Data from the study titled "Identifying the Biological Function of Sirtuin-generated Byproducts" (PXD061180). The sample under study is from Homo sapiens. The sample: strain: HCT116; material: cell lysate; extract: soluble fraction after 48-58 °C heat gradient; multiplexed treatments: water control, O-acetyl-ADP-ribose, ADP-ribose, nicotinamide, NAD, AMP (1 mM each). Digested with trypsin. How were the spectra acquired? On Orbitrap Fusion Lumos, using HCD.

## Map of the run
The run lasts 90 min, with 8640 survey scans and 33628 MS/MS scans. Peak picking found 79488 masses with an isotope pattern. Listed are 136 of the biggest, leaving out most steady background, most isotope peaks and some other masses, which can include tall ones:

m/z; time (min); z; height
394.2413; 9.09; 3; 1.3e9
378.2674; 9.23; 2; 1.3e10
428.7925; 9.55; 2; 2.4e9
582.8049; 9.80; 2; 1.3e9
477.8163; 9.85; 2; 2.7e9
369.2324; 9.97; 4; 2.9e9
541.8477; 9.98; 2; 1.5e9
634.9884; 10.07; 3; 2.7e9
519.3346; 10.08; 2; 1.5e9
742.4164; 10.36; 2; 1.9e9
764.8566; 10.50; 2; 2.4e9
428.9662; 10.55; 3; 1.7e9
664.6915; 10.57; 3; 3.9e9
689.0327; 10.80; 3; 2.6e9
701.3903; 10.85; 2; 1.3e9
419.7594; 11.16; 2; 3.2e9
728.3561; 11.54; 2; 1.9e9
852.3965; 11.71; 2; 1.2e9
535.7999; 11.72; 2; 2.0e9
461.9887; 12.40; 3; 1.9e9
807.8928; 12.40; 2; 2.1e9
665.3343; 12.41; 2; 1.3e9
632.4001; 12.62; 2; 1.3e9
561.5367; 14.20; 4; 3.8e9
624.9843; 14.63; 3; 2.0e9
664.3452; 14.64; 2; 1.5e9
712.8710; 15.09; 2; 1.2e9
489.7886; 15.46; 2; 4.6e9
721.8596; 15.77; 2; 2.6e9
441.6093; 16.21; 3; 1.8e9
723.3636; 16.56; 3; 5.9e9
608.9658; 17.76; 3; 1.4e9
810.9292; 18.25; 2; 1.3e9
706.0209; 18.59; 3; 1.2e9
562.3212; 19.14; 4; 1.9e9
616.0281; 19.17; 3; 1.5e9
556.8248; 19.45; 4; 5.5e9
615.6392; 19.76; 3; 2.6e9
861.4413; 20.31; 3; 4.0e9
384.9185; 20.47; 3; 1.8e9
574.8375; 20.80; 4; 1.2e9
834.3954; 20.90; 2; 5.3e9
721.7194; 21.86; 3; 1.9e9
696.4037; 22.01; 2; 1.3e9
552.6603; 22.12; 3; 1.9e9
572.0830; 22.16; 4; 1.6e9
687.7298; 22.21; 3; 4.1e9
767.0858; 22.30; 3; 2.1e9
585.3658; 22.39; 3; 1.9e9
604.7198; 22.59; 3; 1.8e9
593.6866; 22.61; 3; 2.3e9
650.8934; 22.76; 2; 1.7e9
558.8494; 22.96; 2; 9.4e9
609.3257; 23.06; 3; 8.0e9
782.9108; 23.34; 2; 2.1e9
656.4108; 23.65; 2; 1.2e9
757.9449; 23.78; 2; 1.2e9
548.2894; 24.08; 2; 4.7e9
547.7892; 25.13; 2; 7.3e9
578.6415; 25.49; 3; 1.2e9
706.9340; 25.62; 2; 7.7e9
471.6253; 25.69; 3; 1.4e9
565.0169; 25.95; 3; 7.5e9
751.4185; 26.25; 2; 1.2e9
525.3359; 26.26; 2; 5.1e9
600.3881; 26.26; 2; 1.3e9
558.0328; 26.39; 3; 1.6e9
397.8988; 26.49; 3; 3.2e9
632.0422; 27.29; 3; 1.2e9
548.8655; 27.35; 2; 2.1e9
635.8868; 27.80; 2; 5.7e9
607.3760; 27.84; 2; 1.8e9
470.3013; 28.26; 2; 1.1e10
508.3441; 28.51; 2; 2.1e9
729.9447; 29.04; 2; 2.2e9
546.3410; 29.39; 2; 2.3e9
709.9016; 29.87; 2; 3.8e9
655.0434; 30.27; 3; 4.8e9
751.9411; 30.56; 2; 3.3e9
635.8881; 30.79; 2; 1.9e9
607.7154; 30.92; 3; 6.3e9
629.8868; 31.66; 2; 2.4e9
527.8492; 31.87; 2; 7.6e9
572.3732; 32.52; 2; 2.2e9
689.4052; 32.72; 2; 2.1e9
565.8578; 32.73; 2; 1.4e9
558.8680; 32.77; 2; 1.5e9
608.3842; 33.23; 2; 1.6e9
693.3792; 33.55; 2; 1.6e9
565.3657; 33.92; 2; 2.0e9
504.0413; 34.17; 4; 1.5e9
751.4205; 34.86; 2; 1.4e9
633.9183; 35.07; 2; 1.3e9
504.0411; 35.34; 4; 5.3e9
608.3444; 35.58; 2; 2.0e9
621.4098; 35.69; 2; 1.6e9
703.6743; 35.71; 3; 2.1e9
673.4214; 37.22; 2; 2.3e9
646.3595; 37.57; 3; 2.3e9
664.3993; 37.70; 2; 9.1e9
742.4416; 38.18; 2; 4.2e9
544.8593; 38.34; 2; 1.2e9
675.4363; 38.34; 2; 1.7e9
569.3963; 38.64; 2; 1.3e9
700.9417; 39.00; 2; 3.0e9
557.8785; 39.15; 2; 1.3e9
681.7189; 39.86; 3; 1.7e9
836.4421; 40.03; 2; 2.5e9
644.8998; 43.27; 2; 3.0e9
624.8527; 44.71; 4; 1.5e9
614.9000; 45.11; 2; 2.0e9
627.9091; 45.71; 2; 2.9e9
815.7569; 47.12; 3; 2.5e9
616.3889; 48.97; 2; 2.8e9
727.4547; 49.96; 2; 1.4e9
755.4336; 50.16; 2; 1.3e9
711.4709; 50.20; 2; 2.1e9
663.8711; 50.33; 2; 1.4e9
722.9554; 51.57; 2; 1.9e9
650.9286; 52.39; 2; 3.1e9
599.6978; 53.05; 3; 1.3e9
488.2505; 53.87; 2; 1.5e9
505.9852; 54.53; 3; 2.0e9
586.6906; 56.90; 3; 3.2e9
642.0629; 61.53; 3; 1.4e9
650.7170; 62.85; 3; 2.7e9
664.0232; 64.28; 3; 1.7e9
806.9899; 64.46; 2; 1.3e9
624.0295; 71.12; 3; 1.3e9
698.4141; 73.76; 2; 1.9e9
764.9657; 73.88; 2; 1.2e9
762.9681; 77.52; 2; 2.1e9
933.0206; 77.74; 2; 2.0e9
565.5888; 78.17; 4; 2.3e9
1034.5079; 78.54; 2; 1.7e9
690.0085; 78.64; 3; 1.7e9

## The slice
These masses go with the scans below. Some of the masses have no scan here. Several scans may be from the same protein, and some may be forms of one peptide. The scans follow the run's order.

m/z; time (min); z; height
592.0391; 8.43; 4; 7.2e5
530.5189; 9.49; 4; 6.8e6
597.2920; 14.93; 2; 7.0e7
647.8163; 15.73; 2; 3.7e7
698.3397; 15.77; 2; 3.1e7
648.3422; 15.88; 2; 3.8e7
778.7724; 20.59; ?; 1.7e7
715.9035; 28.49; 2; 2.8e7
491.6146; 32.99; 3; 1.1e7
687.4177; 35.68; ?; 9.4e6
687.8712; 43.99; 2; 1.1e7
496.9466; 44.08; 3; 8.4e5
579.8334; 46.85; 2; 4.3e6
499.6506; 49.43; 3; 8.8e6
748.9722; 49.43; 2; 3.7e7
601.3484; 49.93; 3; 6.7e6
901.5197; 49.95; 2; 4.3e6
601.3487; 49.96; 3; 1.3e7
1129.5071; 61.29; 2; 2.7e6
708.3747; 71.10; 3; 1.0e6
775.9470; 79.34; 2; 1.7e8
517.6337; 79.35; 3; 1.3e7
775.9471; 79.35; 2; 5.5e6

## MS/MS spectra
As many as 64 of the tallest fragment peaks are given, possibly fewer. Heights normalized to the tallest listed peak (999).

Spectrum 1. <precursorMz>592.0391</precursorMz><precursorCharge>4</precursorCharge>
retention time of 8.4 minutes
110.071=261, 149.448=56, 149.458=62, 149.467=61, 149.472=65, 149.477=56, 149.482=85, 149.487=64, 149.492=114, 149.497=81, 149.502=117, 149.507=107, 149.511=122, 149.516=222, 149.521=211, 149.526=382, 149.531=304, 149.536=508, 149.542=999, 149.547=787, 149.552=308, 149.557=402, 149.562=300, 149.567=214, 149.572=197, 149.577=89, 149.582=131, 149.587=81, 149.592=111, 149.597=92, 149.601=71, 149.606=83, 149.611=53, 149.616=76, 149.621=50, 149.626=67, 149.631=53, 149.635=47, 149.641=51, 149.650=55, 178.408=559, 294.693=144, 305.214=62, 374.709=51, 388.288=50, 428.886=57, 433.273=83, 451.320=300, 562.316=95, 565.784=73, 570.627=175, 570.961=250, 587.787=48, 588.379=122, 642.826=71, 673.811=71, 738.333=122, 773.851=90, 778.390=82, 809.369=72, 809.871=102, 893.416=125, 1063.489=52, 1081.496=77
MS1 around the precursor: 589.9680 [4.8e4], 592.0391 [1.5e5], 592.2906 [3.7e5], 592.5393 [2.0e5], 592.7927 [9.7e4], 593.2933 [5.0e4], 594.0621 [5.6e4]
Possible peptides:
* [+304.2071]-QETDDTSHQEAAC[+57.0215]HK[+304.2071] (99%)
Source protein: Alpha-1-antiproteinase (SERPINA1, P34955, Bos taurus), a common contaminant
Marked peaks: y1+ +K[+304.2071] = 451.320, y2+ +H = 588.379, y2++ = 294.693, y3++ +C[+57.0215] = 374.709, y8++ = 642.826, y8+++ = 428.886, b1+ +[+304.2071]-Q = 433.273, b2+ +E = 562.316, b4+ +TD = 778.390, b5+ +D = 893.416, b7+ +TS = 1081.496, b9++ +HQ = 673.811, b10++ +E = 738.333, b11++ +A = 773.851, b12++ +A = 809.369, y7-NH3++ = 565.784, b7-H2O+ = 1063.489, prec-NH3++++ = 587.787, imm(H) = 110.071, whole tag = 305.214, b12++ iso1 = 809.871

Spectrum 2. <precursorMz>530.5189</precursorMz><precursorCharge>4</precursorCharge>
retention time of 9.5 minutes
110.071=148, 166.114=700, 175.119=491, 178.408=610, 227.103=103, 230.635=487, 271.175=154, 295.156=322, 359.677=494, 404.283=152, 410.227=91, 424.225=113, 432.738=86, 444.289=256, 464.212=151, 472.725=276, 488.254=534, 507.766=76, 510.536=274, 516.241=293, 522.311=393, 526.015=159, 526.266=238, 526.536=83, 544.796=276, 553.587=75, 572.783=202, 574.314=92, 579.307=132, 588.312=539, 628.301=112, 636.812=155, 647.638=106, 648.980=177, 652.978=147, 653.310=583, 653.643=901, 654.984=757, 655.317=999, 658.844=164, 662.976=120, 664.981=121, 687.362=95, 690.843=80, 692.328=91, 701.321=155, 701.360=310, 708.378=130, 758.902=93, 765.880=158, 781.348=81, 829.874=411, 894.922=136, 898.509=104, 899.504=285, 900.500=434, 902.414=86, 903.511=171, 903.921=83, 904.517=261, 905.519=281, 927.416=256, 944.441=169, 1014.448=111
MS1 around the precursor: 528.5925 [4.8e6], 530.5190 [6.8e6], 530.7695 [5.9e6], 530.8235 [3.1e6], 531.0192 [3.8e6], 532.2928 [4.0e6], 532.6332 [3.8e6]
Possible peptides:
* [+304.2071]-RPC[+57.0215]EQISPEEEERR (99%)
Source protein: Fos-related antigen 1 (FOSL1, P15407)
Marked peaks: y1+ +R = 175.119, y2++ +R = 166.114, y3++ +E = 230.635, y4++ +E = 295.156, y5++ +E = 359.677, y7+ +PE = 944.441, y7++ = 472.725, y8++ +S = 516.241, y9++ +I = 572.783, y10++ +Q = 636.812, y12++ +C[+57.0215]E = 781.348, y13++ +P = 829.874, y13+++ = 553.587, b4++ = 424.225, b5++ +Q = 488.254, b6++ +I = 544.796, b7++ +S = 588.312, b9++ +PE = 701.360, b10++ +E = 765.880, b12++ +EE = 894.922, b13+++ +R = 648.980, y7-NH3+ = 927.416, y7-NH3++ = 464.212, y8-NH3+ = 1014.448, y10-NH3++ = 628.301, y11-H2O++ = 692.328, b2-NH3++ = 271.175, b7-H2O++ = 579.307, prec-H2O++++ = 526.015, prec-NH3++++ = 526.266, internal-PE = 227.103

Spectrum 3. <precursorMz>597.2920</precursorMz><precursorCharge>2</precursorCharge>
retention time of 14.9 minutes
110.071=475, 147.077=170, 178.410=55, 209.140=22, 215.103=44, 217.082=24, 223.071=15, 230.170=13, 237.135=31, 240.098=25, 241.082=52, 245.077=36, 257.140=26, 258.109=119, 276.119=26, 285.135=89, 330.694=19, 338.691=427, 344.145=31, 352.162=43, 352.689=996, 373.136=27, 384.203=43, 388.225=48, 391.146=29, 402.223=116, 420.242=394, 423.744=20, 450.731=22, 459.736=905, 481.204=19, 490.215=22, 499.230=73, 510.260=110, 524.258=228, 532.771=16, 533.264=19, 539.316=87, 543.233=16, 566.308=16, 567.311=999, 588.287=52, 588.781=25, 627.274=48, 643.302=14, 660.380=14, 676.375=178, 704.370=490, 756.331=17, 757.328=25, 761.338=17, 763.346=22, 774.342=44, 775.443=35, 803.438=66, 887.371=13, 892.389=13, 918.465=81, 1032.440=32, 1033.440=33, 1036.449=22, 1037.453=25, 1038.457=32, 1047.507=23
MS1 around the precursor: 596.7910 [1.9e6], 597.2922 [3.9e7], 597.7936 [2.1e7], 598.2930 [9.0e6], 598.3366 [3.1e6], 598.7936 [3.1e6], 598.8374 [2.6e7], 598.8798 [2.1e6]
Possible peptides:
* [+304.2071]-DFHVDEQ (99%)
Source protein: Alpha-1-antiproteinase (SERPINA1, P34955, Bos taurus), a common contaminant
Marked peaks: y1+ +Q = 147.077, y2+ +E = 276.119, y3+ +D = 391.146, y4+ +V = 490.215, y5+ +H = 627.274, y6+ +F = 774.342, b1+ +[+304.2071]-D = 420.242, b2+ +F = 567.311, b3+ +H = 704.370, b4+ +V = 803.438, b4++ = 402.223, b5+ +D = 918.465, b5++ = 459.736, b6+ +E = 1047.507, b6++ = 524.258, y2-H2O+ = 258.109, y3-H2O+ = 373.136, y6-H2O+ = 756.331, b5-H2O++ = 450.731, a2+ = 539.316, a3+ = 676.375, a4+ = 775.443, prec-H2O++ = 588.287, prec-NH3++ = 588.781, internal-HV-CO = 209.140, internal-VD = 215.103, internal-DE-CO = 217.082, internal-HV = 237.135, internal-DE = 245.077, internal-FH-CO = 257.140, internal-FH = 285.135, internal-VDE = 344.145, internal-HVD = 352.162, internal-FHV = 384.203, internal-HVDE = 481.204, internal-FHVD = 499.230, imm(H) = 110.071

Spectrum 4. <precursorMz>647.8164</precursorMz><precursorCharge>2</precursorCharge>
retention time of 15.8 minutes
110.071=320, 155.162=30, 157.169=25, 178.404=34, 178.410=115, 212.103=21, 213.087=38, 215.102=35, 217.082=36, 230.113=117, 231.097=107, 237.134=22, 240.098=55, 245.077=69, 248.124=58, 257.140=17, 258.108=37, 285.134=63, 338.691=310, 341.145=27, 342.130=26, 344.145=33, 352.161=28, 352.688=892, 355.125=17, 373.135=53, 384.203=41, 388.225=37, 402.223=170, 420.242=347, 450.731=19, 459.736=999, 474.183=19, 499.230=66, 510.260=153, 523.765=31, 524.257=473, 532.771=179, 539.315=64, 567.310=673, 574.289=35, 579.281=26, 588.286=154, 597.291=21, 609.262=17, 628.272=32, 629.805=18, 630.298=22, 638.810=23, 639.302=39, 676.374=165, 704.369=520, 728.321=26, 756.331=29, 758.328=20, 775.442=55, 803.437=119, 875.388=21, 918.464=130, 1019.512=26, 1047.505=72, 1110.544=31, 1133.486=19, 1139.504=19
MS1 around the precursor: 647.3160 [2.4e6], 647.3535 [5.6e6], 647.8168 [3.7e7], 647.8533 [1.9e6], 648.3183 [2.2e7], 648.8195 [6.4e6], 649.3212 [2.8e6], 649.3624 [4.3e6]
Relative to scan 3, this peptide measures about 101.05 Da heavier. Shared peaks include that scan's b2+, b3+, b4+, b4++, b5+, b5++, b6+ and b6++. Moved by the same mass: that scan's y1+ to 248.124 (y2+ here), y5+ to 728.321 (y6+ here), y6+ to 875.388 (y7+ here).
Possible peptides:
* [+304.2071]-DFHVDEQT (99%)
Source protein: Alpha-1-antiproteinase (SERPINA1, P34955, Bos taurus), a common contaminant
Marked peaks: y2+ +QT = 248.124, y6+ = 728.321, y7+ +F = 875.388, b1+ +[+304.2071]-D = 420.242, b2+ +F = 567.310, b3+ +H = 704.369, b4+ +V = 803.437, b4++ = 402.223, b5+ +D = 918.464, b5++ = 459.736, b6+ +E = 1047.505, b6++ = 524.257, b7++ +Q = 588.286, y2-H2O+ = 230.113, y2-NH3+ = 231.097, y4-H2O+ = 474.183, b5-H2O++ = 450.731, b7-H2O++ = 579.281, a2+ = 539.315, a3+ = 676.374, a4+ = 775.442, a6+ = 1019.512, prec-H2O++ = 638.810, prec-NH3++ = 639.302, internal-VD = 215.102, internal-DE-CO = 217.082, internal-HV = 237.134, internal-EQ-H2O = 240.098, internal-DE = 245.077, internal-FH-CO = 257.140, internal-EQ = 258.108, internal-FH = 285.134, internal-VDE = 344.145, internal-HVD = 352.161, internal-DEQ-H2O = 355.125, internal-DEQ = 373.135, internal-FHV = 384.203, internal-FHVD = 499.230, imm(H) = 110.071

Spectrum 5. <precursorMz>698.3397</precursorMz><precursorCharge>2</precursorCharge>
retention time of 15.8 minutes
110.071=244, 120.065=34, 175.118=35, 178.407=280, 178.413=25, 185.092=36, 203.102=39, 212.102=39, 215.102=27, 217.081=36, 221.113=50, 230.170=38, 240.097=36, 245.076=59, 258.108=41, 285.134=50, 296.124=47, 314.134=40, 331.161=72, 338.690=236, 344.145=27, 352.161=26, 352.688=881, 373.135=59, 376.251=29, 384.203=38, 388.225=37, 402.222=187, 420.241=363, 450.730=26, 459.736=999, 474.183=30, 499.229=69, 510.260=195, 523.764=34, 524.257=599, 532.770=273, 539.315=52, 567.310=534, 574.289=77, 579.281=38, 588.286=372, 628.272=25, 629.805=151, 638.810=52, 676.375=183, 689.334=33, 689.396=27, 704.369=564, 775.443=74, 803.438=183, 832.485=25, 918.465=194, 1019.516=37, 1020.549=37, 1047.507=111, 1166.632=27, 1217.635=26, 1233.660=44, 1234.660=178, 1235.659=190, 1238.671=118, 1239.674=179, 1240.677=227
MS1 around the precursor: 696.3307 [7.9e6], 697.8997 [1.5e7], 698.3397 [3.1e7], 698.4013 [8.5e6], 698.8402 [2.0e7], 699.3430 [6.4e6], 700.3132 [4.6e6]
Compared with scan 4, the neutral mass is about 101.05 Da heavier. Recurring here: that scan's b3+, b4+, b4++, b5+, b5++, b6+, b6++ and b7++.
Possible peptides:
* [+304.2071]-DFHVDEQTT (99%)
Source protein: Alpha-1-antiproteinase (SERPINA1, P34955, Bos taurus), a common contaminant
Marked peaks: y1+ +T = 120.065, y2+ +T = 221.113, b1+ +[+304.2071]-D = 420.241, b2+ +F = 567.310, b3+ +H = 704.369, b4+ +V = 803.438, b4++ = 402.222, b5+ +D = 918.465, b5++ = 459.736, b6+ +E = 1047.507, b6++ = 524.257, b7++ +Q = 588.286, b8++ +T = 638.810, y2-H2O+ = 203.102, y3-H2O+ = 331.161, b5-H2O++ = 450.730, b7-H2O++ = 579.281, b8-H2O++ = 629.805, a2+ = 539.315, a3+ = 676.375, a4+ = 775.443, a6+ = 1019.516, prec-H2O++ = 689.334, internal-VD = 215.102, internal-DE-CO = 217.081, internal-EQ-H2O = 240.097, internal-DE = 245.076, internal-EQ = 258.108, internal-FH = 285.134, internal-VDE = 344.145, internal-HVD = 352.161, internal-DEQ = 373.135, internal-FHV = 384.203, internal-DEQT = 474.183, internal-FHVD = 499.229, imm(H) = 110.071

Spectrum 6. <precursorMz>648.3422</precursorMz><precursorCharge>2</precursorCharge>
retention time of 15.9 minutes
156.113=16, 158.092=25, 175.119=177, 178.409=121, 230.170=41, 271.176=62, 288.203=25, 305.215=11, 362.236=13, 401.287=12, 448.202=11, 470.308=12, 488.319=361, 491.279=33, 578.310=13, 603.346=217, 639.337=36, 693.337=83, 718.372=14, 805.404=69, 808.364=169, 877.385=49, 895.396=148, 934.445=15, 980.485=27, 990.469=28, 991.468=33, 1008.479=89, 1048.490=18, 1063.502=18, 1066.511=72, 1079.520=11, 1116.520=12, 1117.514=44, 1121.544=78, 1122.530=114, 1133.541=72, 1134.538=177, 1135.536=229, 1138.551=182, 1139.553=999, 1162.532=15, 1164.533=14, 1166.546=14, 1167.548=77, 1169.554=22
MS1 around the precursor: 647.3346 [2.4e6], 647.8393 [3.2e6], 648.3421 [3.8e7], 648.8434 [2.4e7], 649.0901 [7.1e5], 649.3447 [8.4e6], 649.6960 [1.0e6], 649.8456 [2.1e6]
Possible peptides:
* [+304.2071]-GESDDSILR (99%)
Source protein: Small ribosomal subunit protein eS21 (RPS21, P63220)
Marked peaks: y1+ +R = 175.119, y2+ +L = 288.203, y3+ +I = 401.287, y4+ +S = 488.319, y5+ +D = 603.346, y6+ +D = 718.372, y7+ +S = 805.404, y8+ +E = 934.445, b1+ +[+304.2071]-G = 362.236, b2+ +E = 491.279, b3+ +S = 578.310, b4+ +D = 693.337, b5+ +D = 808.364, b6+ +S = 895.396, b7+ +I = 1008.479, y1-NH3+ = 158.092, y2-NH3+ = 271.176, y4-H2O+ = 470.308, b6-H2O+ = 877.385, b7-H2O+ = 990.469, a7+ = 980.485, prec-H2O++ = 639.337, whole tag = 305.215, b7-H2O+ iso1 = 991.468

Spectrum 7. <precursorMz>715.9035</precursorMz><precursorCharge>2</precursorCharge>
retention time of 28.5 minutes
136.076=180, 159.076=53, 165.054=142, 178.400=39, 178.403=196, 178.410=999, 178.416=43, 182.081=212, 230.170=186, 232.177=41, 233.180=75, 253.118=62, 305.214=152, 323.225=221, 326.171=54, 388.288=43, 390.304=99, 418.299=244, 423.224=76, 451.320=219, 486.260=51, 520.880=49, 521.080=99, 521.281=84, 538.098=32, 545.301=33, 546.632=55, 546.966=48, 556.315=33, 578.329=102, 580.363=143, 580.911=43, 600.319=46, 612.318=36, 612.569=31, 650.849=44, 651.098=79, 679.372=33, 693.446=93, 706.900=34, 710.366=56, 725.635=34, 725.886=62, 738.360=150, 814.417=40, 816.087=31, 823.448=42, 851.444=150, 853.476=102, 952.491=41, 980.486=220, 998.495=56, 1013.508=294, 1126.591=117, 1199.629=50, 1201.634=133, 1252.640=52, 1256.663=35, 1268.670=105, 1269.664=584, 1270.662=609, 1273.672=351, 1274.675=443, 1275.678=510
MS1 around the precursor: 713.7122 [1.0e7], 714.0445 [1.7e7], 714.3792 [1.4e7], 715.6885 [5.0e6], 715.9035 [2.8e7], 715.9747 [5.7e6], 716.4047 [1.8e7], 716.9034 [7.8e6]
Possible peptides:
* [+304.2071]-IC[+57.0215]TPM[+15.9949]GK[+304.2071] (90%)
Source protein: Prokineticin-2 (PROK2, Q9HC23)
Marked peaks: y1+ +K[+304.2071] = 451.320, y5+ = 853.476, y6+ +C[+57.0215] = 1013.508, b1+ +[+304.2071]-I = 418.299, b2+ +C[+57.0215] = 578.329, b3+ +T = 679.372, b6+ +PM[+15.9949]G = 980.486, a1+ = 390.304, a6+ = 952.491, prec-H2O++ = 706.900, whole tag = 305.214

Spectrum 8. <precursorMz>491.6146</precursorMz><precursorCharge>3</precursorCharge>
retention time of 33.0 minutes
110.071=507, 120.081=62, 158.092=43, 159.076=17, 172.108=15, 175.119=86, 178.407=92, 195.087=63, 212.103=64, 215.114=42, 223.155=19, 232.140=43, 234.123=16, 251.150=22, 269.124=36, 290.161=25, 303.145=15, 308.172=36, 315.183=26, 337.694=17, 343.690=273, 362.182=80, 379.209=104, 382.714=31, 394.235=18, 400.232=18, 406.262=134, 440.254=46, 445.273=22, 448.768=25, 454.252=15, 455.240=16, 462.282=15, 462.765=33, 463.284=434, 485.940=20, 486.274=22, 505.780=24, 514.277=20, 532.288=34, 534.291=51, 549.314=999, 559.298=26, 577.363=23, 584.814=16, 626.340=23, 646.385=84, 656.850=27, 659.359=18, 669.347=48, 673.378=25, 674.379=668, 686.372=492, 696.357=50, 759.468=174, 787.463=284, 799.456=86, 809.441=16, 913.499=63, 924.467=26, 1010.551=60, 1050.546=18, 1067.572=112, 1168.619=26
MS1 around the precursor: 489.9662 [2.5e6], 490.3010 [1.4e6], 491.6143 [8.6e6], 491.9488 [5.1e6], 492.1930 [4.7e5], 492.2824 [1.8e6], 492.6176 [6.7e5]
Possible peptides:
* [+304.2071]-TGPNLHGLFGR (99%)
Source protein: Cytochrome c (CYCS, P99999)
Marked peaks: y1+ +R = 175.119, y2+ +G = 232.140, y3+ +F = 379.209, y5+ +GL = 549.314, y6+ +H = 686.372, y6++ = 343.690, y7+ +L = 799.456, y7++ = 400.232, y8+ +N = 913.499, y9+ +P = 1010.551, y9++ = 505.780, y10+ +G = 1067.572, y10++ = 534.291, b1+ +[+304.2071]-T = 406.262, b2+ +G = 463.284, b4+ +PN = 674.379, b5+ +L = 787.463, b6++ +H = 462.765, y1-NH3+ = 158.092, y2-NH3+ = 215.114, y3-NH3+ = 362.182, y5-NH3+ = 532.288, y6-NH3+ = 669.347, y10-NH3+ = 1050.546, b2-H2O+ = 445.273, b6-NH3++ = 454.252, a4+ = 646.385, a5+ = 759.468, prec-NH3+++ = 485.940, internal-HG = 195.087, internal-PN = 212.103, internal-LH-CO = 223.155, internal-LH = 251.150, internal-GPN = 269.124, internal-LHG = 308.172, internal-HGLF = 455.240, imm(H) = 110.071, imm(F) = 120.081, prec-NH3+++ iso1 = 486.274

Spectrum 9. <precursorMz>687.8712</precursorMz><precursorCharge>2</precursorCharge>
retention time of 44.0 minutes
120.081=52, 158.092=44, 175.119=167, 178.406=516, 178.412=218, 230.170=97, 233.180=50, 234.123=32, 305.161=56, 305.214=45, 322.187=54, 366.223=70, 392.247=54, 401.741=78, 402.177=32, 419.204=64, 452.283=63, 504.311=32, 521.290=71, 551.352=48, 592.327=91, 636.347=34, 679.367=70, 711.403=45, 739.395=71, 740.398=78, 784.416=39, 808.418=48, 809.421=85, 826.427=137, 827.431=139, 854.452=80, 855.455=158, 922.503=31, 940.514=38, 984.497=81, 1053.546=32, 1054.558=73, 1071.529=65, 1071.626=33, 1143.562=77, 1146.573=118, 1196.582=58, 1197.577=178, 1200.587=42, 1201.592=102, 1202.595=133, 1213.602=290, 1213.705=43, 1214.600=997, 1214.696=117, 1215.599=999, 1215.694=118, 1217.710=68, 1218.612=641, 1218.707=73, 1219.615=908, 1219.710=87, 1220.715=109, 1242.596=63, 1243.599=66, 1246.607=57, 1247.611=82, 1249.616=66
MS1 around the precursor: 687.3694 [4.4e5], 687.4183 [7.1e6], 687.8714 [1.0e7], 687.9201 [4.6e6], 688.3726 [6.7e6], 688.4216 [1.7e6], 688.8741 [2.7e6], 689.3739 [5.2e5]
Possible peptides:
* [+304.2071]-SEAFSINFR (90%)
Source protein: Alpha-1-antiproteinase (SERPINA1, P34955, Bos taurus), a common contaminant
Marked peaks: y1+ +R = 175.119, y2+ +F = 322.187, y5+ +SIN = 636.347, y7+ +AF = 854.452, b1+ +[+304.2071]-S = 392.247, b2+ +E = 521.290, b3+ +A = 592.327, b4+ +F = 739.395, b5+ +S = 826.427, b7+ +IN = 1053.546, y1-NH3+ = 158.092, y2-NH3+ = 305.161, y3-NH3+ = 419.204, b5-H2O+ = 808.418, a4+ = 711.403, imm(F) = 120.081, whole tag = 305.214, b5+ iso1 = 827.431

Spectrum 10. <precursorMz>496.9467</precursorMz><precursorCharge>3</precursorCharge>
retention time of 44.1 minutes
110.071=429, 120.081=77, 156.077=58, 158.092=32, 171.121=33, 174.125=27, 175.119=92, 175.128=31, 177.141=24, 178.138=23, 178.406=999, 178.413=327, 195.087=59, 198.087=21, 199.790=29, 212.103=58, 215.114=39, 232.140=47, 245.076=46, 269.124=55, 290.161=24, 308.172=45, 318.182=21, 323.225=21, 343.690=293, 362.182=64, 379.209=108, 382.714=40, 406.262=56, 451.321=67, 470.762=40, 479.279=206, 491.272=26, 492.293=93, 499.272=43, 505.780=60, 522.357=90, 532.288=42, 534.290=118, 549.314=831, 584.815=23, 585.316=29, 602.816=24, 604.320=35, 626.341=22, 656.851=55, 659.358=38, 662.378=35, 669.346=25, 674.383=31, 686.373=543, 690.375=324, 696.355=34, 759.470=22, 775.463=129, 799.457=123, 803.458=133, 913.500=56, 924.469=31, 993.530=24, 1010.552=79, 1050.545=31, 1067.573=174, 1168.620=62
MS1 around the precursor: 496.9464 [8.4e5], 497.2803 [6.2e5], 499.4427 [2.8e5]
Possible peptides: unassigned

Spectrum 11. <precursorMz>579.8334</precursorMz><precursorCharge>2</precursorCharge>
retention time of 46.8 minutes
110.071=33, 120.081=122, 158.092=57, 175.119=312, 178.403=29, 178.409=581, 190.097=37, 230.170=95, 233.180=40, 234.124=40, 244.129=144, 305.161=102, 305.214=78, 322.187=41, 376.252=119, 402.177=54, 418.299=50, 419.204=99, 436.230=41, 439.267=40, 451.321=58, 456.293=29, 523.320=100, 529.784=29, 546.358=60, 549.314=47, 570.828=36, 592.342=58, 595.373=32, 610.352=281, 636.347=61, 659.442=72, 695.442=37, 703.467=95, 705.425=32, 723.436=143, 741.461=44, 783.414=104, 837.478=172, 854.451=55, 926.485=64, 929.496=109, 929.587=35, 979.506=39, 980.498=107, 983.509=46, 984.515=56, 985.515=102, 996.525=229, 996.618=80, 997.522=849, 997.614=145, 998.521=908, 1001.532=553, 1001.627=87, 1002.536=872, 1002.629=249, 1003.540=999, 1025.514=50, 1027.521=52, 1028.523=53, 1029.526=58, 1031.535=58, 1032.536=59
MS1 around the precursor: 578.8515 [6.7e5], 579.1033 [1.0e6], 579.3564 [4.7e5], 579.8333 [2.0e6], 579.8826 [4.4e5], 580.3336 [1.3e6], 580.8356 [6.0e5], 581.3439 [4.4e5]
Relative to scan 9, the neutral mass is about 216.08 Da lighter. Shared peaks include scan 9's y1+, y2+ and y5+. Shifted by that mass: that scan's b3+ to 376.252 (b1+ here), b4+ to 523.320 (b2+ here), b5+ to 610.352 (b3+ here), b7+ to 837.478 (b5+ here).
Possible peptides:
* [+304.2071]-AFSINFR (99%)
Source protein: Alpha-1-antiproteinase (SERPINA1, P34955, Bos taurus), a common contaminant
Marked peaks: y1+ +R = 175.119, y2+ +F = 322.187, y3+ +N = 436.230, y4+ +I = 549.314, y5+ +S = 636.347, y6+ +F = 783.414, b1+ +[+304.2071]-A = 376.252, b2+ +F = 523.320, b3+ +S = 610.352, b4+ +I = 723.436, b5+ +N = 837.478, y1-NH3+ = 158.092, y2-NH3+ = 305.161, y3-NH3+ = 419.204, b3-H2O+ = 592.342, b4-H2O+ = 705.425, a4+ = 695.442, prec-H2O++ = 570.828, imm(F) = 120.081, whole tag = 305.214

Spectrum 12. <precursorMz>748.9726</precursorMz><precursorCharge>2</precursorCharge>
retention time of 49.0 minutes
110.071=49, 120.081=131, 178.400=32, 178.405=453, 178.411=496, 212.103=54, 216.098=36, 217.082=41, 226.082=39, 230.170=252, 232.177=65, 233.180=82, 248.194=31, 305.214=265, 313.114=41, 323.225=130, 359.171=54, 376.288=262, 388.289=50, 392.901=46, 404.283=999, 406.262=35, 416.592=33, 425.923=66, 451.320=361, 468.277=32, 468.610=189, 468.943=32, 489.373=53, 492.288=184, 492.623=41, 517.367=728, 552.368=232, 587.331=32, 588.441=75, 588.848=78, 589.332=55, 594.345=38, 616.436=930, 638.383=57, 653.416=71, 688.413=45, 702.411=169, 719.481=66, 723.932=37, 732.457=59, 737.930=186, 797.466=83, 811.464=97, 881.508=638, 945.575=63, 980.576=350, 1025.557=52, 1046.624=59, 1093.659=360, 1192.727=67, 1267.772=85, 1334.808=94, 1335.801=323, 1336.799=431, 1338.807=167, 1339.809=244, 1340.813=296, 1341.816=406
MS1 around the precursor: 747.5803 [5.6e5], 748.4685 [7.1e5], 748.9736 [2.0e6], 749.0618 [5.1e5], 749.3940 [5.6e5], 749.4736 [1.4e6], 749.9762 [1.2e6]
Possible peptides:
* [+304.2071]-VIVMPTTK[+304.2071] (98%)
Source protein: Isoleucine--tRNA ligase, mitochondrial (IARS2, Q9NSE4)
Marked peaks: y1+ +K[+304.2071] = 451.320, y2+ +T = 552.368, y3+ +T = 653.416, y5+ +MP = 881.508, y6+ +V = 980.576, y7+ +I = 1093.659, b1+ +[+304.2071]-V = 404.283, b2+ +I = 517.367, b3+ +V = 616.436, b6+ +MPT = 945.575, b7+ +T = 1046.624, y4-H2O+ = 732.457, a1+ = 376.288, a2+ = 489.373, a3+ = 588.441, whole tag = 305.214

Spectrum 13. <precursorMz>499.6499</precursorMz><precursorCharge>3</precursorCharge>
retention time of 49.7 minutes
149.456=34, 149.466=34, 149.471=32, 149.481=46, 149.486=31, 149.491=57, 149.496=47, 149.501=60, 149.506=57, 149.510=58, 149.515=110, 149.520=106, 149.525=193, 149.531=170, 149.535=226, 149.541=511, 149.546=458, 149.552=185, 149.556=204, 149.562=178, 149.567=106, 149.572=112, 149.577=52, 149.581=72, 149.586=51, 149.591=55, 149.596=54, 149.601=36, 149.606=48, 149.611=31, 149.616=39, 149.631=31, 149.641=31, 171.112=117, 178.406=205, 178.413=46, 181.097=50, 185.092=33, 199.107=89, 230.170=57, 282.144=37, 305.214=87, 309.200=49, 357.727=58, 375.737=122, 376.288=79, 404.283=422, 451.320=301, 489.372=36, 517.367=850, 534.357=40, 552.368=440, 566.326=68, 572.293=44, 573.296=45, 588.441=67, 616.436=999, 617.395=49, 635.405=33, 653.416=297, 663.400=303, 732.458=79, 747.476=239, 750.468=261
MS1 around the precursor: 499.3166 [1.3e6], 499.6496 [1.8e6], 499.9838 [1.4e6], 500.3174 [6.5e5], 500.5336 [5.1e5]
The same neutral mass as scan 12, at another charge. The peaks in common include that scan's b1+, b2+, b3+, y1+, y2+ and y3+.
Possible peptides:
* [+304.2071]-VIVMPTTK[+304.2071] (99%)
Source protein: Isoleucine--tRNA ligase, mitochondrial (IARS2, Q9NSE4)
Marked peaks: y1+ +K[+304.2071] = 451.320, y2+ +T = 552.368, y3+ +T = 653.416, y4+ +P = 750.468, y4++ = 375.737, b1+ +[+304.2071]-V = 404.283, b2+ +I = 517.367, b3+ +V = 616.436, b4+ +M = 747.476, y2-H2O+ = 534.357, y3-H2O+ = 635.405, y4-H2O+ = 732.458, a1+ = 376.288, a2+ = 489.372, a3+ = 588.441, internal-PT-CO = 171.112, internal-PT-H2O = 181.097, internal-PT = 199.107, whole tag = 305.214

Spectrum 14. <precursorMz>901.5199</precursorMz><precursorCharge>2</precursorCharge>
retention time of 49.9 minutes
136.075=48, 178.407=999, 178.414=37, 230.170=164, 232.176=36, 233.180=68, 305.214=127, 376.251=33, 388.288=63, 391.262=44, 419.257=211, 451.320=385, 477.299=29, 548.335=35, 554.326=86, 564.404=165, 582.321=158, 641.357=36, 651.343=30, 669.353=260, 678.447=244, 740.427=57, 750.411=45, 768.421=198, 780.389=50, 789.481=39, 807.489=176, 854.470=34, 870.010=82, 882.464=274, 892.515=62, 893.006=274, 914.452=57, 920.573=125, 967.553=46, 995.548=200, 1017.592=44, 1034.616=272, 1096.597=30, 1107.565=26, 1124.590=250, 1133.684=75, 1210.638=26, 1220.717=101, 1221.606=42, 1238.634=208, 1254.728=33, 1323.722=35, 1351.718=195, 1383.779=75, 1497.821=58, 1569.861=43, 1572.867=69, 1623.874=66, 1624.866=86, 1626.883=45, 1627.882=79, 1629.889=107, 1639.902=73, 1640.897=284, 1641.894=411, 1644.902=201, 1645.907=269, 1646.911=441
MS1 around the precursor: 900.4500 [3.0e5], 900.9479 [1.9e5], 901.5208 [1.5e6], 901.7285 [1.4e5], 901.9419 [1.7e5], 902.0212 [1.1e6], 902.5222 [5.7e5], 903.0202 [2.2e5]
Possible peptides:
* [+304.2071]-NYSVNLENLK[+304.2071] (99%)
Source protein: Protein zwilch homolog (ZWILCH, Q9H900)
Marked peaks: y1+ +K[+304.2071] = 451.320, y2+ +L = 564.404, y3+ +N = 678.447, y4+ +E = 807.489, y5+ +L = 920.573, y6+ +N = 1034.616, y7+ +V = 1133.684, y8+ +S = 1220.717, y9+ +Y = 1383.779, b1+ +[+304.2071]-N = 419.257, b2+ +Y = 582.321, b3+ +S = 669.353, b4+ +V = 768.421, b5+ +N = 882.464, b6+ +L = 995.548, b7+ +E = 1124.590, b8+ +N = 1238.634, b9+ +L = 1351.718, y4-H2O+ = 789.481, y6-NH3+ = 1017.592, b3-H2O+ = 651.343, b4-H2O+ = 750.411, b7-NH3+ = 1107.565, b8-NH3+ = 1221.606, a1+ = 391.262, a2+ = 554.326, a3+ = 641.357, a4+ = 740.427, a5+ = 854.470, a6+ = 967.553, a7+ = 1096.597, a8+ = 1210.638, a9+ = 1323.722, prec-H2O++ = 892.515, prec-NH3++ = 893.006, imm(Y) = 136.075, whole tag = 305.214

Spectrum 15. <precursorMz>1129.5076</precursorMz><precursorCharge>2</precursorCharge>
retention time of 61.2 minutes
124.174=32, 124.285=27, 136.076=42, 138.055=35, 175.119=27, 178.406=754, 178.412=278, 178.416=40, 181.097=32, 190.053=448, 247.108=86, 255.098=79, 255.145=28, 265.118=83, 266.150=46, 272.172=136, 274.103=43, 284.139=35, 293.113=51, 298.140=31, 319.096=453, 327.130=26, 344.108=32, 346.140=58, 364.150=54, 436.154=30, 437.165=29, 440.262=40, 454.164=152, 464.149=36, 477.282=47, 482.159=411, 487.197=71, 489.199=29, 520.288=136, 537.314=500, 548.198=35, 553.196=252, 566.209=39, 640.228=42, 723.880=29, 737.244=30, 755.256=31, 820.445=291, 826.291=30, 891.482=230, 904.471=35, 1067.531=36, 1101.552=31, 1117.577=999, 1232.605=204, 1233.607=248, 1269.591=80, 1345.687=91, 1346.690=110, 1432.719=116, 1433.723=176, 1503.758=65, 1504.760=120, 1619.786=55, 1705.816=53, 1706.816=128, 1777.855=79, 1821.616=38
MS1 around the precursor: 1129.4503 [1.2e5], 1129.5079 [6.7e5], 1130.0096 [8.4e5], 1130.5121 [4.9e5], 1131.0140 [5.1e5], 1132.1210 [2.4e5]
Possible peptides:
* [+42.0106]-M[+15.9949]EYASDASLDPEAPWPPAPR (99%)
Source protein: Tumor necrosis factor ligand superfamily member 9 (TNFSF9, P41273)
Marked peaks: y1+ +R = 175.119, y2+ +P = 272.172, y4+ +PA = 440.262, y5+ +P = 537.314, y7+ +PW = 820.445, y8+ +A = 891.482, y10+ +PE = 1117.577, y11+ +D = 1232.605, y12+ +L = 1345.687, y13+ +S = 1432.719, y14+ +A = 1503.758, y16+ +SD = 1705.816, b1+ +[+42.0106]-M[+15.9949] = 190.053, b2+ +E = 319.096, b3+ +Y = 482.159, b4+ +A = 553.196, b5+ +S = 640.228, b6+ +D = 755.256, b7+ +A = 826.291, y2-NH3+ = 255.145, y5-NH3+ = 520.288, b2-CH4SO+ = 255.098, b3-H2O+ = 464.149, b4-CH4SO+ = 489.199, b6-H2O+ = 737.244, a3+ = 454.164, internal-EY-CO = 265.118, internal-PPA = 266.150, internal-ASD = 274.103, internal-PW = 284.139, internal-EY = 293.113, internal-PEA = 298.140, internal-EYA-H2O = 346.140, internal-EYA = 364.150, internal-YASD = 437.165, imm(Y) = 136.076, y11+ iso1 = 1233.607, y12+ iso1 = 1346.690, y13+ iso1 = 1433.723

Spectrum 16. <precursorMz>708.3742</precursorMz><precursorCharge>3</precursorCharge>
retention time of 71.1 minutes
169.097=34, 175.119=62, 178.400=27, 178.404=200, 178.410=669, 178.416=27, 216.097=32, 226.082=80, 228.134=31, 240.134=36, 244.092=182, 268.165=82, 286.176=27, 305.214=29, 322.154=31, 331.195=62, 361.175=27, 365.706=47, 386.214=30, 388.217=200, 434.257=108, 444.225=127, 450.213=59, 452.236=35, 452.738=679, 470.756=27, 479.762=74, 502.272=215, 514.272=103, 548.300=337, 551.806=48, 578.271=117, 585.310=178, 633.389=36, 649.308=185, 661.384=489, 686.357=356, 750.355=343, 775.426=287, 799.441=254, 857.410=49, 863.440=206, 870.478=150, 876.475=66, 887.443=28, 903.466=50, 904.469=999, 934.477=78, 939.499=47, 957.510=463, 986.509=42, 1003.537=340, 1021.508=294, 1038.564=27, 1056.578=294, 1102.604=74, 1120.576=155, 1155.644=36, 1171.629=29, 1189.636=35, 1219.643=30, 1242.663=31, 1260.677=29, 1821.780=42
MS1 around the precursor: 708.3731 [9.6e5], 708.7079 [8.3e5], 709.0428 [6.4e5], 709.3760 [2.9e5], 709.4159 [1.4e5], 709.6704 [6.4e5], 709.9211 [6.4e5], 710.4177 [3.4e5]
Possible peptides:
* [+304.2071]-ENLNEVVSALTAQQM[+15.9949]R (99%)
Source protein: LysM and putative peptidoglycan-binding domain-containing protein 3 (LYSMD3, Q7Z3D4)
Marked peaks: y1+ +R = 175.119, y2+ +M[+15.9949] = 322.154, y3+ +Q = 450.213, y4+ +Q = 578.271, y5+ +A = 649.308, y6+ +T = 750.355, y7+ +L = 863.440, y8+ +A = 934.477, y9+ +S = 1021.508, y10+ +V = 1120.576, y11+ +V = 1219.643, b1+ +[+304.2071]-E = 434.257, b2+ +N = 548.300, b3+ +L = 661.384, b4+ +N = 775.426, b5+ +E = 904.469, b6+ +V = 1003.537, b7+ +V = 1102.604, b8+ +S = 1189.636, b9+ +A = 1260.677, y3-CH4SO+ = 386.214, y4-CH4SO+ = 514.272, y5-CH4SO+ = 585.310, y6-CH4SO+ = 686.357, y7-CH4SO+ = 799.441, y8-CH4SO+ = 870.478, y9-CH4SO+ = 957.510, y10-CH4SO+ = 1056.578, y11-CH4SO+ = 1155.644, b5-NH3+ = 887.443, b6-NH3+ = 986.509, b8-H2O+ = 1171.629, b9-H2O+ = 1242.663, a3+ = 633.389, a5+ = 876.475, internal-NE-CO = 216.097, internal-NE-H2O = 226.082, internal-NL = 228.134, internal-NE = 244.092, internal-VVS-H2O = 268.165, internal-VVS = 286.176, whole tag = 305.214

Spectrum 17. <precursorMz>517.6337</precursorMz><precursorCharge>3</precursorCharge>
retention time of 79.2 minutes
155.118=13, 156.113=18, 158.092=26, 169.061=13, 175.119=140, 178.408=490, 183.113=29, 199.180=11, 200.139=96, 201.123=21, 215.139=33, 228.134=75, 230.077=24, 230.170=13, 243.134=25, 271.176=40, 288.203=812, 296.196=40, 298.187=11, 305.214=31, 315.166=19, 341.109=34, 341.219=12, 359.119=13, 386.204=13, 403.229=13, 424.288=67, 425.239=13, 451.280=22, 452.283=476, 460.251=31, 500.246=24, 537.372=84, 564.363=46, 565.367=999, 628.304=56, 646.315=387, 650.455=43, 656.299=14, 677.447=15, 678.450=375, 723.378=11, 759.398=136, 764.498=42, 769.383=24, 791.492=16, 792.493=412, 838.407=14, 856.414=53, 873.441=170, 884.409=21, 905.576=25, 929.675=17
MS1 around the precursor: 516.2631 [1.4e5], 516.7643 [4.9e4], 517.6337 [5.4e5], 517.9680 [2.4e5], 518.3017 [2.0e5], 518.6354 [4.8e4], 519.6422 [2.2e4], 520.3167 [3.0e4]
Possible peptides:
* [+304.2071]-FLINLEGGDIR (99%)
Source protein: Isoleucine--tRNA ligase, mitochondrial (IARS2, Q9NSE4)
Marked peaks: y1+ +R = 175.119, y2+ +I = 288.203, y3+ +D = 403.229, y4+ +G = 460.251, y6+ +EG = 646.315, y7+ +L = 759.398, y8+ +N = 873.441, b1+ +[+304.2071]-F = 452.283, b2+ +L = 565.367, b3+ +I = 678.450, b4+ +N = 792.493, b5+ +L = 905.576, y1-NH3+ = 158.092, y2-NH3+ = 271.176, y3-NH3+ = 386.204, y5-NH3+ = 500.246, y6-H2O+ = 628.304, y8-NH3+ = 856.414, a1+ = 424.288, a2+ = 537.372, a3+ = 650.455, a4+ = 764.498, internal-IN-CO = 200.139, internal-LE-CO = 215.139, internal-IN = 228.134, internal-GGD = 230.077, internal-LE = 243.134, internal-LIN = 341.219, internal-EGGD = 359.119, whole tag = 305.214

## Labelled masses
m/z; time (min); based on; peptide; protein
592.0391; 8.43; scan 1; [+304.2071]-QETDDTSHQEAAC[+57.0215]HK[+304.2071]; SERPINA1 of Bos taurus, a contaminant
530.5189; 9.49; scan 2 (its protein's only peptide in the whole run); [+304.2071]-RPC[+57.0215]EQISPEEEERR; FOSL1 (rests on one peptide)
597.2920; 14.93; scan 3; [+304.2071]-DFHVDEQ; SERPINA1 of Bos taurus, a contaminant
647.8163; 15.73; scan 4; [+304.2071]-DFHVDEQT; SERPINA1 of Bos taurus, a contaminant
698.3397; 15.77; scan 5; [+304.2071]-DFHVDEQTT; SERPINA1 of Bos taurus, a contaminant
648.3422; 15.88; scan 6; [+304.2071]-GESDDSILR; RPS21
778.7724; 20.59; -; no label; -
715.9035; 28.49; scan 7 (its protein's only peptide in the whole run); [+304.2071]-IC[+57.0215]TPM[+15.9949]GK[+304.2071]; PROK2 (rests on one peptide)
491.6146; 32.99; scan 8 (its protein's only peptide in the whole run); [+304.2071]-TGPNLHGLFGR; CYCS (rests on one peptide)
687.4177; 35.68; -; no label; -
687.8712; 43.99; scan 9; [+304.2071]-SEAFSINFR; SERPINA1 of Bos taurus, a contaminant
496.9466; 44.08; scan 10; no label; -
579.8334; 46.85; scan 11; [+304.2071]-AFSINFR; SERPINA1 of Bos taurus, a contaminant
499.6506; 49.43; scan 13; [+304.2071]-VIVMPTTK[+304.2071]; IARS2
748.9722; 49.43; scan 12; [+304.2071]-VIVMPTTK[+304.2071]; IARS2
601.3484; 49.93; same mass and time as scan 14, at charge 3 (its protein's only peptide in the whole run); [+304.2071]-NYSVNLENLK[+304.2071]; ZWILCH (rests on one peptide)
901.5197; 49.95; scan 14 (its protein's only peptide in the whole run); [+304.2071]-NYSVNLENLK[+304.2071]; ZWILCH (rests on one peptide)
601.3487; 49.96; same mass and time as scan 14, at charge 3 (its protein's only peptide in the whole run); [+304.2071]-NYSVNLENLK[+304.2071]; ZWILCH (rests on one peptide)
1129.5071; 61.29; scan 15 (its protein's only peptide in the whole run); [+42.0106]-M[+15.9949]EYASDASLDPEAPWPPAPR; TNFSF9 (rests on one peptide)
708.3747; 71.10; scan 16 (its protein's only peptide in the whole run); [+304.2071]-ENLNEVVSALTAQQM[+15.9949]R; LYSMD3 (rests on one peptide)
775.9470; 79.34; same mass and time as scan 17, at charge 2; [+304.2071]-FLINLEGGDIR; IARS2
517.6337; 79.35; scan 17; [+304.2071]-FLINLEGGDIR; IARS2
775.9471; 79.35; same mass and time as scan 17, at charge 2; [+304.2071]-FLINLEGGDIR; IARS2

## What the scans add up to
- Scans 1, 3, 4, 5, 9 and 11: 6 peptides of Alpha-1-antiproteinase (SERPINA1, P34955, Bos taurus), a common contaminant. These scans cover residues 33-47, 162-170 and 229-237 of its 416 residues.
- Scans 12, 13 and 17: 2 peptides of Isoleucine--tRNA ligase, mitochondrial (IARS2, Q9NSE4). These scans cover residues 960-970 and 977-984 of its 1012 residues.